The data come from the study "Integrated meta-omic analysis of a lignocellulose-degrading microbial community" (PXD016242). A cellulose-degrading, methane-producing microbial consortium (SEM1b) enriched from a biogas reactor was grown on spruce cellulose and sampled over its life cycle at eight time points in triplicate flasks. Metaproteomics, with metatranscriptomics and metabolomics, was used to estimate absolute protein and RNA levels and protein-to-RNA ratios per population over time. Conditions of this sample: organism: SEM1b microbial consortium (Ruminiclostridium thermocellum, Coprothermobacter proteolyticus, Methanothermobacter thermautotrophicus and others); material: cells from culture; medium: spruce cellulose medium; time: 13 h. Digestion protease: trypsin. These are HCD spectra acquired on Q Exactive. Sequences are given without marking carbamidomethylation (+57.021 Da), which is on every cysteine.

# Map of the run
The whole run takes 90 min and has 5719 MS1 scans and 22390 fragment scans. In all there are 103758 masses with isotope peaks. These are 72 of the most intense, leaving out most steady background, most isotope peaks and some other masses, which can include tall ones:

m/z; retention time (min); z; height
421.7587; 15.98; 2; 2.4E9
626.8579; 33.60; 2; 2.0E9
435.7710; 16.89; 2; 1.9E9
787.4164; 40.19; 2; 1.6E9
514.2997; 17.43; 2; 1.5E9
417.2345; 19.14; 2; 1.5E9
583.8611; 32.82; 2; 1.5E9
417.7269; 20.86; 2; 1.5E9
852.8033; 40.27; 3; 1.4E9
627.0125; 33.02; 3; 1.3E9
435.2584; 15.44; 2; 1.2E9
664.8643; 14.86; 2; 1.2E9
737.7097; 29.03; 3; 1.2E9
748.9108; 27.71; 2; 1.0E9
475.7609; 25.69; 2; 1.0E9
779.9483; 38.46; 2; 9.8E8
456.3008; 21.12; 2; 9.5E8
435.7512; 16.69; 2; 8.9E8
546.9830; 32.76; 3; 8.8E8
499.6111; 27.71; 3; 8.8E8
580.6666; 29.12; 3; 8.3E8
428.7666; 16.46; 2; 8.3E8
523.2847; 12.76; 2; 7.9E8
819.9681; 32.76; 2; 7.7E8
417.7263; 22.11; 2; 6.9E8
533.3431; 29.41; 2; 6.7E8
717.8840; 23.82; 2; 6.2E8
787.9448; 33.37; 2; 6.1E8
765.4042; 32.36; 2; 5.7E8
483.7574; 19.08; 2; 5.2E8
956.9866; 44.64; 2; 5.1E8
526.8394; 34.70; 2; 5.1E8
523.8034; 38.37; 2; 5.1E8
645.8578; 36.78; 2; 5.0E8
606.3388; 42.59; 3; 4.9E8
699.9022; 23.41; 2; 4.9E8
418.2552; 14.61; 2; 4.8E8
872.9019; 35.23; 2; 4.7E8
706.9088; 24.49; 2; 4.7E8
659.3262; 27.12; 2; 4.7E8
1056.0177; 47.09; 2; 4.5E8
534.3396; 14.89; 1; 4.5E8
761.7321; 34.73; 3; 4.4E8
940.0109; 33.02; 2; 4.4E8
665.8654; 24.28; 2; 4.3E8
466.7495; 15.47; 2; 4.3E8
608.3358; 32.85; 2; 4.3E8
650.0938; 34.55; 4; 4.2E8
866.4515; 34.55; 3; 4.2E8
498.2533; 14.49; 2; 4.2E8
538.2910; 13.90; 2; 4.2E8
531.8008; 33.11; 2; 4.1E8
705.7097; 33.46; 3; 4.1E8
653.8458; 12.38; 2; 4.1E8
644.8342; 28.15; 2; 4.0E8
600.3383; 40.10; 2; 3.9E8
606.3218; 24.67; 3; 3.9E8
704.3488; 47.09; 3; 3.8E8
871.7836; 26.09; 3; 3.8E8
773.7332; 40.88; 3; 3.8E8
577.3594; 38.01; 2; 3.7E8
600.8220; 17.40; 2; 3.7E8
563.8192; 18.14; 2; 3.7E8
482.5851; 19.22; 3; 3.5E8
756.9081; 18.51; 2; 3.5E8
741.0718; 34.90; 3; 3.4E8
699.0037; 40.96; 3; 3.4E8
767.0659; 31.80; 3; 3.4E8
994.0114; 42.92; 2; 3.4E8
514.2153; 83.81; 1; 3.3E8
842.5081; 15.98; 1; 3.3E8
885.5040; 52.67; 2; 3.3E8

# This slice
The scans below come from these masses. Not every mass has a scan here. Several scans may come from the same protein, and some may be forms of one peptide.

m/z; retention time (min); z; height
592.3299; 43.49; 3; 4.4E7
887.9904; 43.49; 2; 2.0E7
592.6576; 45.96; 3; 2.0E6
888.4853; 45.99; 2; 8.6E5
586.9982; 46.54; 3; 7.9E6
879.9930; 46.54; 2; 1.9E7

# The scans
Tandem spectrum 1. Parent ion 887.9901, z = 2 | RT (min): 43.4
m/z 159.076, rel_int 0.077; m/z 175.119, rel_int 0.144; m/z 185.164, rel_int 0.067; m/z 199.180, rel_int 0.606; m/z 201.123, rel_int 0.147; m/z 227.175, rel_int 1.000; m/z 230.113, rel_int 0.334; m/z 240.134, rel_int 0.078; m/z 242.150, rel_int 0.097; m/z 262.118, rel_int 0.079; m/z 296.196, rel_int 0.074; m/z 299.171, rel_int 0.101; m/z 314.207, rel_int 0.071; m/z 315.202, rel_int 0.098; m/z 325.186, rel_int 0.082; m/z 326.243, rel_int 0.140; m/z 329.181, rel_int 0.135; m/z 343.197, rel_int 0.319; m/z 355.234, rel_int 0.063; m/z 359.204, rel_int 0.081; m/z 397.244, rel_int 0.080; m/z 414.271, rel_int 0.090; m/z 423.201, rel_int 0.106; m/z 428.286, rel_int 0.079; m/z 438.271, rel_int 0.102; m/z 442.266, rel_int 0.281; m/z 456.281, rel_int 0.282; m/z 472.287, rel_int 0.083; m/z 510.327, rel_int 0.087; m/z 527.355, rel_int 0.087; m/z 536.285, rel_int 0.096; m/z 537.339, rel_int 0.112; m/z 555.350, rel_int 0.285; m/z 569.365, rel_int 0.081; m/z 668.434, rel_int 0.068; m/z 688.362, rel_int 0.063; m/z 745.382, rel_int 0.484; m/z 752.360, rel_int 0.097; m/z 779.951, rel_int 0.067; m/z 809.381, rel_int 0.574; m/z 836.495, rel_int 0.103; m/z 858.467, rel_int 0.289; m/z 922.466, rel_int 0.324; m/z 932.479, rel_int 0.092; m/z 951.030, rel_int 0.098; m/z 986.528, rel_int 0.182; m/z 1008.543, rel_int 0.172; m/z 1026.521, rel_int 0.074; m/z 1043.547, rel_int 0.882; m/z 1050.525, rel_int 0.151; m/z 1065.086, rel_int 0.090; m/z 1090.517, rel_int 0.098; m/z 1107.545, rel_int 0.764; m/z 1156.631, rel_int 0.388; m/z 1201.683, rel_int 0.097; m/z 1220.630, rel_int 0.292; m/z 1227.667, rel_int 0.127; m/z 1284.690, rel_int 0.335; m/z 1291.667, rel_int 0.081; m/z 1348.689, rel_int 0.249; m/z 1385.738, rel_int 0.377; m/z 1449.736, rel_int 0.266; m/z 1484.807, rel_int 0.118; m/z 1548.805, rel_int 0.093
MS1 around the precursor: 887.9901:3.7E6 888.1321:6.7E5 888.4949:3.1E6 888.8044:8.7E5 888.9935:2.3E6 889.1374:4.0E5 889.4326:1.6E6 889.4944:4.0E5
Rank 1: ILVTGALGQIGSELTM[Oxidation]R
How sure: high, 99%
From: Nucleoside-diphosphate-sugar epimerase (SAMN05660923_00475, A0A1H2SM35, Tepidimicrobium xylanilyticum)
Peak assignments:
  159.076 TG internal
  175.119 y1
  199.180 a2
  201.123 VT internal
  227.175 b2
  230.113 TGA internal
  242.150 QI internal
  296.196 LVT-H2O internal
  299.171 LGQ internal
  314.207 LVT internal
  326.243 b3
  329.181 VTGA internal
  343.197 TGAL internal
  359.204 y3-CH4SO
  423.201 y3
  472.287 y4-CH4SO
  527.355 a6
  536.285 y4
  537.339 b6-H2O
  555.350 b6
  668.434 b7
  688.362 y6-CH4SO
  745.382 y7-CH4SO
  752.360 y6
  809.381 y7
  836.495 b9-NH3
  858.467 y8-CH4SO
  922.466 y8
  986.528 y9-CH4SO
  1043.547 y10-CH4SO
  1050.525 y9
  1090.517 y10-NH3
  1107.545 y10
  1156.631 y11-CH4SO
  1220.630 y11
  1227.667 y12-CH4SO
  1284.690 y13-CH4SO
  1291.667 y12
  1348.689 y13
  1385.738 y14-CH4SO
  1449.736 y14
  1484.807 y15-CH4SO
  1548.805 y15

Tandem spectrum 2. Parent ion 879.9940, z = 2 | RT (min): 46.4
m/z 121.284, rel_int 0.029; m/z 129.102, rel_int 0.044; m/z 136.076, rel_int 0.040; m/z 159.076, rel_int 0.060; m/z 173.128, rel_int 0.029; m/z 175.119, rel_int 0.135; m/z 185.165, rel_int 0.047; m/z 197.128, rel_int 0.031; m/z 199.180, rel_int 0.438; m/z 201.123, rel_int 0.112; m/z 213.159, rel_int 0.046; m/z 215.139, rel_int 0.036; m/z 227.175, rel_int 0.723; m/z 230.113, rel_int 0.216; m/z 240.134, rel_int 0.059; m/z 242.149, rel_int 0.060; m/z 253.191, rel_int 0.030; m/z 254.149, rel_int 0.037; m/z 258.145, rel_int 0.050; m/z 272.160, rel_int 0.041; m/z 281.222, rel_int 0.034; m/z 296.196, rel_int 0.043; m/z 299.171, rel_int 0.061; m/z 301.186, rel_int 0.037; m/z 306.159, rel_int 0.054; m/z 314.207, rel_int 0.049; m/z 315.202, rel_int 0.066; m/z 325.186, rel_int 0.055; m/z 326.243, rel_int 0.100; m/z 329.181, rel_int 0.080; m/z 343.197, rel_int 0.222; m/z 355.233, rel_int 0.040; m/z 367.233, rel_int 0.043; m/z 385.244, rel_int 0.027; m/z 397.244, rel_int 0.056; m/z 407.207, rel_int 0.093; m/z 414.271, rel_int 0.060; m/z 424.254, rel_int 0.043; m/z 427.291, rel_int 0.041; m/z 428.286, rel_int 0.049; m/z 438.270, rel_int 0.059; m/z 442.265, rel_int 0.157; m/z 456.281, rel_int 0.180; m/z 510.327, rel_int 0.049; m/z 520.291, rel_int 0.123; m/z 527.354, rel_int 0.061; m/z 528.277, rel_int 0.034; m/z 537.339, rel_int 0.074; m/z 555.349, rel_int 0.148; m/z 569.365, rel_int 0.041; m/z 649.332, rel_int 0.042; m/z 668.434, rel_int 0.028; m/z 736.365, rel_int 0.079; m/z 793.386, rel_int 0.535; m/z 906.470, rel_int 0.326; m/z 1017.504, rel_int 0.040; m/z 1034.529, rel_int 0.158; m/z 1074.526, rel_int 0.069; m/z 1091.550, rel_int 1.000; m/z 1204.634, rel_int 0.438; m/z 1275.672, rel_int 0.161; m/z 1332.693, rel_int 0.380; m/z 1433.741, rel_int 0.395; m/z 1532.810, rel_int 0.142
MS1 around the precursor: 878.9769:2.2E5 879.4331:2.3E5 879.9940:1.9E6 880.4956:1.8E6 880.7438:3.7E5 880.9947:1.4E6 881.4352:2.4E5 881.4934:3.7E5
Relative to scan 1, this peptide measures about 15.99 Da lighter. Shared peaks include scan 1's b2, b3, b6, b7 and y1. Moved by the same mass: that scan's y3 to 407.207, y4 to 520.291, y6 to 736.365, y7 to 793.386, y8 to 906.470.
Rank 1: ILVTGALGQIGSELTMR
How sure: high, 99%
From: Nucleoside-diphosphate-sugar epimerase (SAMN05660923_00475, A0A1H2SM35, Tepidimicrobium xylanilyticum)
Peak assignments:
  159.076 TG internal
  173.128 VT-CO internal
  175.119 y1
  185.165 LV-CO internal
  197.128 LT-H2O internal
  199.180 a2
  201.123 VT internal
  213.159 LV internal
  215.139 LT internal
  227.175 b2
  230.113 TGA internal
  240.134 VTG-H2O internal
  242.149 QI internal
  258.145 VTG internal
  296.196 LVT-H2O internal
  299.171 LGQ internal
  306.159 y2
  314.207 LVT internal
  326.243 b3
  329.181 VTGA internal
  343.197 TGAL internal
  407.207 y3
  427.291 b4
  520.291 y4
  527.354 a6
  537.339 b6-H2O
  555.349 b6
  649.332 y5
  668.434 b7
  736.365 y6
  793.386 y7
  906.470 y8
  1017.504 y9-NH3
  1034.529 y9
  1074.526 y10-NH3
  1091.550 y10
  1204.634 y11
  1275.672 y12
  1332.693 y13
  1433.741 y14
  1532.810 y15

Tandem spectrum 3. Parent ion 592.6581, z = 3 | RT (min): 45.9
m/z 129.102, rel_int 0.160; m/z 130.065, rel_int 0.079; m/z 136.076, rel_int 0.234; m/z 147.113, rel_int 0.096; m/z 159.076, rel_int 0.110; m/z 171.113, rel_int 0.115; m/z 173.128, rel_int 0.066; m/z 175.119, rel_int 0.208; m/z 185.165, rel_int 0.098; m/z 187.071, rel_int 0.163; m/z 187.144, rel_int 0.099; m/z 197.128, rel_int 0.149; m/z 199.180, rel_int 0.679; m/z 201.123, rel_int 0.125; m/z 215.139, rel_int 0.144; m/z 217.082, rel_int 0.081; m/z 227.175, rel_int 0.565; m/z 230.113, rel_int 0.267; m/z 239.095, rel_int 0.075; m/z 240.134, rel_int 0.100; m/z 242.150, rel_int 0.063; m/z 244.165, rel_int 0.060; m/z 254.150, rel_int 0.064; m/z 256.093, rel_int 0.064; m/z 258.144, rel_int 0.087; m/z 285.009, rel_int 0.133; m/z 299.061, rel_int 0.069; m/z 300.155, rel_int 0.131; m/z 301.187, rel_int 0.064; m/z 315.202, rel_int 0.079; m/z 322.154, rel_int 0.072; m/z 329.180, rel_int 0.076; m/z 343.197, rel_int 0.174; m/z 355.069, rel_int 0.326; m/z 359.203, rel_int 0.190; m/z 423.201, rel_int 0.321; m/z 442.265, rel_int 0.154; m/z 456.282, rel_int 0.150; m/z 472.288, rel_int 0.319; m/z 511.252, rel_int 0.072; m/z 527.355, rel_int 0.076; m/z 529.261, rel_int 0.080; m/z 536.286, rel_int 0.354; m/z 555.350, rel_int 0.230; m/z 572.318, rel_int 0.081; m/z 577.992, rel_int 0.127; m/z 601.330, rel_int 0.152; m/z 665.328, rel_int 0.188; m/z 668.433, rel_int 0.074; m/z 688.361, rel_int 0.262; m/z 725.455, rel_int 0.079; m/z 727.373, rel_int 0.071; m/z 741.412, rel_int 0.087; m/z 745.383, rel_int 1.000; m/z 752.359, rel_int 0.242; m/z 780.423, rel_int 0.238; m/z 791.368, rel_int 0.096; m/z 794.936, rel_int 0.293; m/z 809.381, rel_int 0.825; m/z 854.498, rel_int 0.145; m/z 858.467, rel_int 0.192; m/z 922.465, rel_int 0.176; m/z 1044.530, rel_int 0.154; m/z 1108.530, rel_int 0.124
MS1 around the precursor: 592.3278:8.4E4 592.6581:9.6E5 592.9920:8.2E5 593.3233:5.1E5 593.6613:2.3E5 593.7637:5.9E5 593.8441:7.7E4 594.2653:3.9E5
Compared with scan 1, the neutral mass is about 0.99 Da heavier. The peaks in common include scan 1's b6, b7, y1, y3, y4, y6, y7 and y8. Moved by the same mass: that scan's y10 to 1108.530.
Rank 1: ILVTGALGQ[Deamidated]IGSELTM[Oxidation]R
How sure: high, 99%
From: Nucleoside-diphosphate-sugar epimerase (SAMN05660923_00475, A0A1H2SM35, Tepidimicrobium xylanilyticum)
Peak assignments:
  175.119 y1
  199.180 a2
  227.175 b2
  230.113 TGA internal
  240.134 VTG-H2O internal
  242.150 GAL internal
  258.144 VTG internal
  300.155 LGQ[Deamidated] internal
  322.154 y2
  329.180 VTGA internal
  343.197 TGAL internal
  359.203 y3-CH4SO
  423.201 y3
  472.288 y4-CH4SO
  527.355 a6
  536.286 y4
  555.350 b6
  601.330 y5-CH4SO
  665.328 y5
  668.433 b7
  688.361 y6-CH4SO
  725.455 b8
  745.383 y7-CH4SO
  752.359 y6
  791.368 y7-H2O
  809.381 y7
  854.498 b9
  858.467 y8-CH4SO
  922.465 y8
  1044.530 y10-CH4SO
  1108.530 y10

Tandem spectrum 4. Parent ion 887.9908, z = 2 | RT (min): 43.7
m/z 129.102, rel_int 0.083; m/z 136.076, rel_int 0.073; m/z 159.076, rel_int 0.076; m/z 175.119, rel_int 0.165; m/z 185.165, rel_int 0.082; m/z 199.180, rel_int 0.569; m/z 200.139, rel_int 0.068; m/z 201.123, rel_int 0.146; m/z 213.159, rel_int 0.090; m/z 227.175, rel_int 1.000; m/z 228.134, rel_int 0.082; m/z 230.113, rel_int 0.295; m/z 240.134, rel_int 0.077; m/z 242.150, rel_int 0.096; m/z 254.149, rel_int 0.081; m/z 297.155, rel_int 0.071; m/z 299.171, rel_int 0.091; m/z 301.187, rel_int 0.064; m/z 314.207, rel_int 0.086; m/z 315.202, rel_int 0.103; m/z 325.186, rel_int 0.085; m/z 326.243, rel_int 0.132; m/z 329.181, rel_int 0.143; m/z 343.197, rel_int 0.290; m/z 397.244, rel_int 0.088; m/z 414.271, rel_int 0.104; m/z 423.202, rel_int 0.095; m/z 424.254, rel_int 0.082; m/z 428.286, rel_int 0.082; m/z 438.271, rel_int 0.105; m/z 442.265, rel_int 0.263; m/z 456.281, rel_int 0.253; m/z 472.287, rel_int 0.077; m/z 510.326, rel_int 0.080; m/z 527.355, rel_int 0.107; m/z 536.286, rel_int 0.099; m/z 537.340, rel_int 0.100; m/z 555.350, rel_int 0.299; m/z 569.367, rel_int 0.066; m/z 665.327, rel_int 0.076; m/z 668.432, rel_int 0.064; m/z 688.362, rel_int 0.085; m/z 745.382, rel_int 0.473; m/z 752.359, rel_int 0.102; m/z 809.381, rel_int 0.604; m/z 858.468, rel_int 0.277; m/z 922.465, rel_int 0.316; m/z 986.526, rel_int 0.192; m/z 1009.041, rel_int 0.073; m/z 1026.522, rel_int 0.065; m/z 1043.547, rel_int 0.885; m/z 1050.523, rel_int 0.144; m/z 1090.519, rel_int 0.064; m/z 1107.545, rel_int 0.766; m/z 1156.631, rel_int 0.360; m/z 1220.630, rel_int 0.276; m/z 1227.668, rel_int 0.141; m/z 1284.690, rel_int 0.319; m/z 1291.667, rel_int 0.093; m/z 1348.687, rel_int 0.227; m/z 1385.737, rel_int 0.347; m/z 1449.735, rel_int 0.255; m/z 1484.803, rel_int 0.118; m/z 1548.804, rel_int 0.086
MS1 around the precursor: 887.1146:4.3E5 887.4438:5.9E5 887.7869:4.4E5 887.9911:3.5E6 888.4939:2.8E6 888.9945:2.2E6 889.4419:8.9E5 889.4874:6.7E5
Same precursor as scan 1 and at about the same time. Shared peaks include that scan's y8, y9, y10, y11, y12, y13, y14 and y15.
Rank 1: ILVTGALGQIGSELTM[Oxidation]R
How sure: high, 99%
From: Nucleoside-diphosphate-sugar epimerase (SAMN05660923_00475, A0A1H2SM35, Tepidimicrobium xylanilyticum)
Peak assignments:
  159.076 TG internal
  175.119 y1
  185.165 LV-CO internal
  199.180 a2
  201.123 VT internal
  213.159 LV internal
  227.175 b2
  230.113 TGA internal
  242.150 QI internal
  299.171 LGQ internal
  314.207 LVT internal
  326.243 b3
  329.181 VTGA internal
  343.197 TGAL internal
  423.202 y3
  472.287 y4-CH4SO
  527.355 a6
  536.286 y4
  537.340 b6-H2O
  555.350 b6
  665.327 y5
  668.432 b7
  688.362 y6-CH4SO
  745.382 y7-CH4SO
  752.359 y6
  809.381 y7
  858.468 y8-CH4SO
  922.465 y8
  986.526 y9-CH4SO
  1043.547 y10-CH4SO
  1050.523 y9
  1090.519 y10-NH3
  1107.545 y10
  1156.631 y11-CH4SO
  1220.630 y11
  1227.668 y12-CH4SO
  1284.690 y13-CH4SO
  1291.667 y12
  1348.687 y13
  1385.737 y14-CH4SO
  1449.735 y14
  1484.803 y15-CH4SO
  1548.804 y15

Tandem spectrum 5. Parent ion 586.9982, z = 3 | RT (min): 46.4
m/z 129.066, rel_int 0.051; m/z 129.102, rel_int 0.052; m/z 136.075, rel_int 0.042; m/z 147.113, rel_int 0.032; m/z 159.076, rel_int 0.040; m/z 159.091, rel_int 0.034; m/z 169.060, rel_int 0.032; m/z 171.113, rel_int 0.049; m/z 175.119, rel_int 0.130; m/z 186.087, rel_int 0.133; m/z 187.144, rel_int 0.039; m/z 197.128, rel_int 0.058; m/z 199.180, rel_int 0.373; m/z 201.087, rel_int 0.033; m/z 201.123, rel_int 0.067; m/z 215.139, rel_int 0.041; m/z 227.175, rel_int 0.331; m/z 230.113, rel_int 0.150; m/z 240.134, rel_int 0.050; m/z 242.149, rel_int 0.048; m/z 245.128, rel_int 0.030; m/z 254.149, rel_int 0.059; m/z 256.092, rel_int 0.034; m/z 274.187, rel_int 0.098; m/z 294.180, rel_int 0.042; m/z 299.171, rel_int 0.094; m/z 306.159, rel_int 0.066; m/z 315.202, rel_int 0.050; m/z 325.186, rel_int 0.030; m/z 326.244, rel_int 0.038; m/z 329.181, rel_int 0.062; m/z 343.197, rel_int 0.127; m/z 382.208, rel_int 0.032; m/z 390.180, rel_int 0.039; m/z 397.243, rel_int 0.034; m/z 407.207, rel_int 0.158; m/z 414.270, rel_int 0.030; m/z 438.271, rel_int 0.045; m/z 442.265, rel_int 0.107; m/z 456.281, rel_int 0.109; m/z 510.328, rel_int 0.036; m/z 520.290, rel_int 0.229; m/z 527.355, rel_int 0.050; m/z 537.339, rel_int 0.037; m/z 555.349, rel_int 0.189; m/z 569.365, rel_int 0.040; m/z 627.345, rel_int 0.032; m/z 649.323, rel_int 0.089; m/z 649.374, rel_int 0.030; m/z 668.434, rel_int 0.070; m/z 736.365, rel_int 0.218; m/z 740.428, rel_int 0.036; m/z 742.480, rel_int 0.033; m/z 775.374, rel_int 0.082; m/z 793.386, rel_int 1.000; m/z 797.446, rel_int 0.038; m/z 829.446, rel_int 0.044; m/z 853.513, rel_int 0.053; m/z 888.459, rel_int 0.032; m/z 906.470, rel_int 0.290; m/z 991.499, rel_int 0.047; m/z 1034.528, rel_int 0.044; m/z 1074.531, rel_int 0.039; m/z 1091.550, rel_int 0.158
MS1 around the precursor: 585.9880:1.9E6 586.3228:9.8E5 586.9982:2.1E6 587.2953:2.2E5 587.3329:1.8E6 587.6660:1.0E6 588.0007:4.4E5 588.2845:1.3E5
The same neutral mass as scan 2, in a different charge state and at about the same time. Recurring here: that scan's y2, y3, y4, y6, y7, y8, y9 and y10.
Rank 1: ILVTGALGQIGSELTMR
How sure: high, 99%
From: Nucleoside-diphosphate-sugar epimerase (SAMN05660923_00475, A0A1H2SM35, Tepidimicrobium xylanilyticum)
Peak assignments:
  129.066 GA internal
  159.076 TG internal
  171.113 LG internal
  175.119 y1
  186.087 GQ internal
  187.144 LT-CO internal
  197.128 LT-H2O internal
  199.180 a2
  201.123 VT internal
  215.139 LT internal
  227.175 b2
  230.113 TGA internal
  242.149 QI internal
  299.171 LGQ internal
  306.159 y2
  326.244 b3
  329.181 VTGA internal
  343.197 TGAL internal
  390.180 y3-NH3
  407.207 y3
  520.290 y4
  527.355 a6
  537.339 b6-H2O
  555.349 b6
  668.434 b7
  736.365 y6
  775.374 y7-H2O
  793.386 y7
  853.513 b9
  888.459 y8-H2O
  906.470 y8
  1034.528 y9
  1074.531 y10-NH3
  1091.550 y10

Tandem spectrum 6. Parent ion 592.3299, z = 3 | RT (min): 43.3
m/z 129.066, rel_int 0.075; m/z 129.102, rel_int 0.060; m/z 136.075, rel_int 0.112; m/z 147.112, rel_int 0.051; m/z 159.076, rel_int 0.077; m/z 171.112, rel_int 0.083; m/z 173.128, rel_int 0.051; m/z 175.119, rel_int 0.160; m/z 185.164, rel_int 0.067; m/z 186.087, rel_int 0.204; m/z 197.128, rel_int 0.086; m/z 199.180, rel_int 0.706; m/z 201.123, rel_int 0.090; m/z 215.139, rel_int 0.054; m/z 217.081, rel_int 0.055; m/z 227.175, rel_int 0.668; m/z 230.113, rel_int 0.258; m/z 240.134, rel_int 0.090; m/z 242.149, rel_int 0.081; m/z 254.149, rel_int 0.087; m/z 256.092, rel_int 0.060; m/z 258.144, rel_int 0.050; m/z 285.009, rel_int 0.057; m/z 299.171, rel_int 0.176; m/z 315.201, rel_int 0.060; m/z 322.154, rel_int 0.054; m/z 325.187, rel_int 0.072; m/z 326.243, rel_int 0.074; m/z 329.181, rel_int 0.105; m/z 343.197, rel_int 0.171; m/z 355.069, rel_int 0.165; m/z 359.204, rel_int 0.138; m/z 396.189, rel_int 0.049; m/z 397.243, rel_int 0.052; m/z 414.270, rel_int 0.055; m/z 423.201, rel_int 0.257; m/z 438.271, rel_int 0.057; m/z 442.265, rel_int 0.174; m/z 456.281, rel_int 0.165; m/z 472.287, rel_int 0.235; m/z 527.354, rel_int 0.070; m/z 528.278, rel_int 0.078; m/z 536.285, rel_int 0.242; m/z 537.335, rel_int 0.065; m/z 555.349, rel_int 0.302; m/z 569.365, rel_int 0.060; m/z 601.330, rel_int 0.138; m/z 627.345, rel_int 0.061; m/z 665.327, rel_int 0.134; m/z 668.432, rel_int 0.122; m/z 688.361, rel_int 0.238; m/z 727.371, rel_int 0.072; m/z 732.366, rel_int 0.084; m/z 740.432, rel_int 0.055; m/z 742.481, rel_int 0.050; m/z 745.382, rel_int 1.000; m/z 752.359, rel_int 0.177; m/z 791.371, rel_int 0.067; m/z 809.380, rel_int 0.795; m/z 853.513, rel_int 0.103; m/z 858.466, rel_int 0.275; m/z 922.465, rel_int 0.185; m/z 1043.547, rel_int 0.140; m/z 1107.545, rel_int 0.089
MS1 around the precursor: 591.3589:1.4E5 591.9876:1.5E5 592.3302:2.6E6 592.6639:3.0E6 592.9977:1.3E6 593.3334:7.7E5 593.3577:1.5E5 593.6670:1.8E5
The same neutral mass as scan 4, at another charge and at about the same time. The peaks in common include scan 4's y1, y3, y4, y5, y6, y7, y8 and y10.
Rank 1: ILVTGALGQIGSELTM[Oxidation]R
How sure: high, 99%
From: Nucleoside-diphosphate-sugar epimerase (SAMN05660923_00475, A0A1H2SM35, Tepidimicrobium xylanilyticum)
Peak assignments:
  129.066 GA internal
  159.076 TG internal
  171.112 LG internal
  173.128 VT-CO internal
  175.119 y1
  186.087 GQ internal
  197.128 LT-H2O internal
  199.180 a2
  201.123 VT internal
  215.139 LT internal
  217.081 SE internal
  227.175 b2
  230.113 TGA internal
  240.134 VTG-H2O internal
  242.149 QI internal
  258.144 VTG internal
  299.171 LGQ internal
  322.154 y2
  326.243 b3
  329.181 VTGA internal
  343.197 TGAL internal
  359.204 y3-CH4SO
  396.189 y7-H2O 2+
  423.201 y3
  472.287 y4-CH4SO
  527.354 a6
  536.285 y4
  537.335 b6-H2O
  555.349 b6
  601.330 y5-CH4SO
  665.327 y5
  668.432 b7
  688.361 y6-CH4SO
  745.382 y7-CH4SO
  752.359 y6
  791.371 y7-H2O
  809.380 y7
  853.513 b9
  858.466 y8-CH4SO
  922.465 y8
  1043.547 y10-CH4SO
  1107.545 y10

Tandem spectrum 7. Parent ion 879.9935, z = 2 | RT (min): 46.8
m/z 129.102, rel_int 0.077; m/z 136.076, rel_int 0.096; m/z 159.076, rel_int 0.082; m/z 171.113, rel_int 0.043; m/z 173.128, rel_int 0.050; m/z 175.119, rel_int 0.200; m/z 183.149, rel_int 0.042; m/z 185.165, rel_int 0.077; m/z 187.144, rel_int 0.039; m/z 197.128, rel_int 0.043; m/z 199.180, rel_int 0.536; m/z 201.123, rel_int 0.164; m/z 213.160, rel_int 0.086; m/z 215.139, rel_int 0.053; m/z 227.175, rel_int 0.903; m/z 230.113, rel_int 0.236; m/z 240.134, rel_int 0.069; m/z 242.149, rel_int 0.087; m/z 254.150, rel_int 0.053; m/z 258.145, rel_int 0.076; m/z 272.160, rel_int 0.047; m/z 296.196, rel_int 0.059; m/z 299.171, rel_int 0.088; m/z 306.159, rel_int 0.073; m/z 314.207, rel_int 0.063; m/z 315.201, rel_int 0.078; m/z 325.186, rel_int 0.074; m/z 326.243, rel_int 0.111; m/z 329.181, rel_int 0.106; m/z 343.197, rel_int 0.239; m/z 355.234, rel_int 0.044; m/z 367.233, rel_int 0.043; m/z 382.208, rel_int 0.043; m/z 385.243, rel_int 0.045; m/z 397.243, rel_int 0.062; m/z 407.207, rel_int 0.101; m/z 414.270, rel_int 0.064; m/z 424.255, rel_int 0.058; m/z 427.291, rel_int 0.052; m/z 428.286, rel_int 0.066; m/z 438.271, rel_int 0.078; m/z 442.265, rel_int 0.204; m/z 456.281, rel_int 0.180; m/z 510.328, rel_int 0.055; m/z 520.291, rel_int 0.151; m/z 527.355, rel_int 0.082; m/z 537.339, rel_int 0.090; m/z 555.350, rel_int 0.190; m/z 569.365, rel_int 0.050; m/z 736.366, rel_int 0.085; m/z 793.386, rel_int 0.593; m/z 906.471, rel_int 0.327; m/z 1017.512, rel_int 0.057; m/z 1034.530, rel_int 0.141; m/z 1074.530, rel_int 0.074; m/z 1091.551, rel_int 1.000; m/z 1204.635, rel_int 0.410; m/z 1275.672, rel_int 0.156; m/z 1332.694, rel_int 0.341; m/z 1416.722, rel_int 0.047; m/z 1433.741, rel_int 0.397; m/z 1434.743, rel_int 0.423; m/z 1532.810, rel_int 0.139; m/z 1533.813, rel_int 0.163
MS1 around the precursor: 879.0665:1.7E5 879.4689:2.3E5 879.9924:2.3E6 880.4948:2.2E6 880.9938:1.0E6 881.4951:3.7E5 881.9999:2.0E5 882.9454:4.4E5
Same neutral mass as scan 5, in a different charge state and at about the same time. The peaks in common include that scan's y2, y3, y4, y6, y7, y8, y9 and y10.
Rank 1: ILVTGALGQIGSELTMR
How sure: high, 99%
From: Nucleoside-diphosphate-sugar epimerase (SAMN05660923_00475, A0A1H2SM35, Tepidimicrobium xylanilyticum)
Peak assignments:
  159.076 TG internal
  171.113 LG internal
  173.128 VT-CO internal
  175.119 y1
  185.165 LV-CO internal
  187.144 LT-CO internal
  197.128 LT-H2O internal
  199.180 a2
  201.123 VT internal
  213.160 LV internal
  215.139 LT internal
  227.175 b2
  230.113 TGA internal
  240.134 VTG-H2O internal
  242.149 QI internal
  258.145 VTG internal
  296.196 LVT-H2O internal
  299.171 LGQ internal
  306.159 y2
  314.207 LVT internal
  326.243 b3
  329.181 VTGA internal
  343.197 TGAL internal
  407.207 y3
  427.291 b4
  520.291 y4
  527.355 a6
  537.339 b6-H2O
  555.350 b6
  736.366 y6
  793.386 y7
  906.471 y8
  1017.512 y9-NH3
  1034.530 y9
  1074.530 y10-NH3
  1091.551 y10
  1204.635 y11
  1275.672 y12
  1332.694 y13
  1416.722 y14-NH3
  1433.741 y14
  1434.743 y14 iso1
  1532.810 y15
  1533.813 y15 iso1

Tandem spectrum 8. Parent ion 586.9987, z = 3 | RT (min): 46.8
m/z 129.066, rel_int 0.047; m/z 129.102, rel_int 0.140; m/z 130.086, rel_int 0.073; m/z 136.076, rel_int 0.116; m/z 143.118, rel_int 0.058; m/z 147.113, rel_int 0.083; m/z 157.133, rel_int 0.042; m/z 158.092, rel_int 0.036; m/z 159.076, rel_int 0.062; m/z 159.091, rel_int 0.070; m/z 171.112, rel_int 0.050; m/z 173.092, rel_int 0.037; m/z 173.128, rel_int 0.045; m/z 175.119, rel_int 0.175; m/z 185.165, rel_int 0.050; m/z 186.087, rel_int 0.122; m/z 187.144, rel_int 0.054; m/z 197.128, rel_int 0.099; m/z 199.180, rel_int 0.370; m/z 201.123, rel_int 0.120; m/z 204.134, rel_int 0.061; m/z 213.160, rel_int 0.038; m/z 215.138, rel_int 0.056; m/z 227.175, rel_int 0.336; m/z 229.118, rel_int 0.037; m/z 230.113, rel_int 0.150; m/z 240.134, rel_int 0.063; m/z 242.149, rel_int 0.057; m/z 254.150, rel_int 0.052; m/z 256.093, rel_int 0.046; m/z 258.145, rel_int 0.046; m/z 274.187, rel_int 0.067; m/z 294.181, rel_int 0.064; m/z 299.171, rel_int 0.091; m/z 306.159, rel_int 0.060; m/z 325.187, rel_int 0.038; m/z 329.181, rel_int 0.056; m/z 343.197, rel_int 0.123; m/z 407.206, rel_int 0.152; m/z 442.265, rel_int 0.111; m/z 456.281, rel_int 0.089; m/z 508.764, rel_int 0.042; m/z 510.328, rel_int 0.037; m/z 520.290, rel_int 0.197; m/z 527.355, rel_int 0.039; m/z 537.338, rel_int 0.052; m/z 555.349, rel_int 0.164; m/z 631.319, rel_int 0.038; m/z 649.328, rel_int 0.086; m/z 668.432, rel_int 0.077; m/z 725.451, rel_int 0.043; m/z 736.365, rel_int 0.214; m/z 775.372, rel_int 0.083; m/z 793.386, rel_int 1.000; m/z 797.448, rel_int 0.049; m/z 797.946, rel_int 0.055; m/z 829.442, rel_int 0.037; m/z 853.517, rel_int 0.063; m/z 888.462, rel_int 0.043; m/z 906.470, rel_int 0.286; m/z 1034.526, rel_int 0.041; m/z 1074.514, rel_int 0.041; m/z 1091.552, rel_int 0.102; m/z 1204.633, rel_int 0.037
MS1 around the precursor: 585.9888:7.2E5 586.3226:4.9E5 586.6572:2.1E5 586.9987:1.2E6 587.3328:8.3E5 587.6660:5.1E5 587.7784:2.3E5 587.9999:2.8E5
The same neutral mass as scan 2, in a different charge state and at about the same time. Recurring here: scan 2's y4, y5, y6, y7, y8, y9, y10 and y11.
Rank 1: ILVTGALGQIGSELTMR
How sure: high, 99%
From: Nucleoside-diphosphate-sugar epimerase (SAMN05660923_00475, A0A1H2SM35, Tepidimicrobium xylanilyticum)
Peak assignments:
  129.066 GA internal
  143.118 LG-CO internal
  158.092 y1-NH3
  159.076 TG internal
  171.112 LG internal
  173.128 VT-CO internal
  175.119 y1
  185.165 LV-CO internal
  186.087 GQ internal
  187.144 LT-CO internal
  197.128 LT-H2O internal
  199.180 a2
  201.123 VT internal
  213.160 LV internal
  215.138 LT internal
  227.175 b2
  230.113 TGA internal
  240.134 VTG-H2O internal
  242.149 QI internal
  258.145 VTG internal
  299.171 LGQ internal
  306.159 y2
  329.181 VTGA internal
  343.197 TGAL internal
  407.206 y3
  508.764 y9-H2O 2+
  520.290 y4
  527.355 a6
  537.338 b6-H2O
  555.349 b6
  631.319 y5-H2O
  649.328 y5
  668.432 b7
  725.451 b8
  736.365 y6
  775.372 y7-H2O
  793.386 y7
  853.517 b9
  888.462 y8-H2O
  906.470 y8
  1034.526 y9
  1074.514 y10-NH3
  1091.552 y10
  1204.633 y11

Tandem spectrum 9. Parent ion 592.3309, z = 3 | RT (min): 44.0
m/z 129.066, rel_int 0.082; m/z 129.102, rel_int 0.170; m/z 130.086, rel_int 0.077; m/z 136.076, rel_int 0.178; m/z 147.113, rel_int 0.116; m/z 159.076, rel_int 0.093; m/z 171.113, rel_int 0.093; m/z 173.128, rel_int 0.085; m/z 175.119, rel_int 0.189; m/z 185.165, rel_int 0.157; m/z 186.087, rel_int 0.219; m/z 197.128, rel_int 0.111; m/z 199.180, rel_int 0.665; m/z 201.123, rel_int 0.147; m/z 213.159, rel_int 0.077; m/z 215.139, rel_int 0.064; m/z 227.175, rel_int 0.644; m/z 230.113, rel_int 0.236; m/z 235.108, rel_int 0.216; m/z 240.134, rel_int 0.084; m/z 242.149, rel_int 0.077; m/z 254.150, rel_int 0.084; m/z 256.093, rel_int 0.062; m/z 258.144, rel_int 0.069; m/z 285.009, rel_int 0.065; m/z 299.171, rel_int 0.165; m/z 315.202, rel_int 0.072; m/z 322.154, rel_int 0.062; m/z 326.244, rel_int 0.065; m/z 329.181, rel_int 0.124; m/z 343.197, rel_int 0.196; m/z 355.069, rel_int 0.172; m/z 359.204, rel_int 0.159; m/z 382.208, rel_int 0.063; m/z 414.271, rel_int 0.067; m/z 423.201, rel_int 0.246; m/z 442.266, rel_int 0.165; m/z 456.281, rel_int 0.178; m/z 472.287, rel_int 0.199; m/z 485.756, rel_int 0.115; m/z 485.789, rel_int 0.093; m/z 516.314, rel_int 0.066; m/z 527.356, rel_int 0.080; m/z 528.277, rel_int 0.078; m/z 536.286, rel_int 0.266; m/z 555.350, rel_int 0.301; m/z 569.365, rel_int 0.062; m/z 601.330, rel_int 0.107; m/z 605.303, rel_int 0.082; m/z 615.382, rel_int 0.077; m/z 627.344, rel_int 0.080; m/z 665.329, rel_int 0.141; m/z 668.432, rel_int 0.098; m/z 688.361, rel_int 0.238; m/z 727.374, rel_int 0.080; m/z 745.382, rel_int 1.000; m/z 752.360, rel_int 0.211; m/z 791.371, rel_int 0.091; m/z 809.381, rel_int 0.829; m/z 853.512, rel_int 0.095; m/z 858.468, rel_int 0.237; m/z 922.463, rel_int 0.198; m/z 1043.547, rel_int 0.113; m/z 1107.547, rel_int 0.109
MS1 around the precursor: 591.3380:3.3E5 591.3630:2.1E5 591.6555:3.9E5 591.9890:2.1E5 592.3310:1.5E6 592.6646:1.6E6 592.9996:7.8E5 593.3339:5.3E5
The same precursor as scan 6. The peaks in common include scan 6's y2, y3, y4, y5, y6, y7, y8 and y10.
Rank 1: ILVTGALGQIGSELTM[Oxidation]R
How sure: high, 99%
From: Nucleoside-diphosphate-sugar epimerase (SAMN05660923_00475, A0A1H2SM35, Tepidimicrobium xylanilyticum)
Peak assignments:
  175.119 y1
  199.180 a2
  227.175 b2
  230.113 TGA internal
  240.134 VTG-H2O internal
  242.149 GAL internal
  258.144 VTG internal
  299.171 LGQ internal
  322.154 y2
  326.244 b3
  329.181 VTGA internal
  343.197 TGAL internal
  359.204 y3-CH4SO
  423.201 y3
  472.287 y4-CH4SO
  527.356 a6
  536.286 y4
  555.350 b6
  601.330 y5-CH4SO
  665.329 y5
  668.432 b7
  688.361 y6-CH4SO
  745.382 y7-CH4SO
  752.360 y6
  791.371 y7-H2O
  809.381 y7
  853.512 b9
  858.468 y8-CH4SO
  922.463 y8
  1043.547 y10-CH4SO
  1107.547 y10

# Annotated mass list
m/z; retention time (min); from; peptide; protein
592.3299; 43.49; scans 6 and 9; ILVTGALGQIGSELTM[Oxidation]R; Nucleoside-diphosphate-sugar epimerase (A0A1H2SM35)
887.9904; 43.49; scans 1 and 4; ILVTGALGQIGSELTM[Oxidation]R; Nucleoside-diphosphate-sugar epimerase (A0A1H2SM35)
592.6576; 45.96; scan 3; ILVTGALGQ[Deamidated]IGSELTM[Oxidation]R; Nucleoside-diphosphate-sugar epimerase (A0A1H2SM35)
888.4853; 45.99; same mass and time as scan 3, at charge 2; ILVTGALGQ[Deamidated]IGSELTM[Oxidation]R; Nucleoside-diphosphate-sugar epimerase (A0A1H2SM35)
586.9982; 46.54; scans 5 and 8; ILVTGALGQIGSELTMR; Nucleoside-diphosphate-sugar epimerase (A0A1H2SM35)
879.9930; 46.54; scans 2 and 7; ILVTGALGQIGSELTMR; Nucleoside-diphosphate-sugar epimerase (A0A1H2SM35)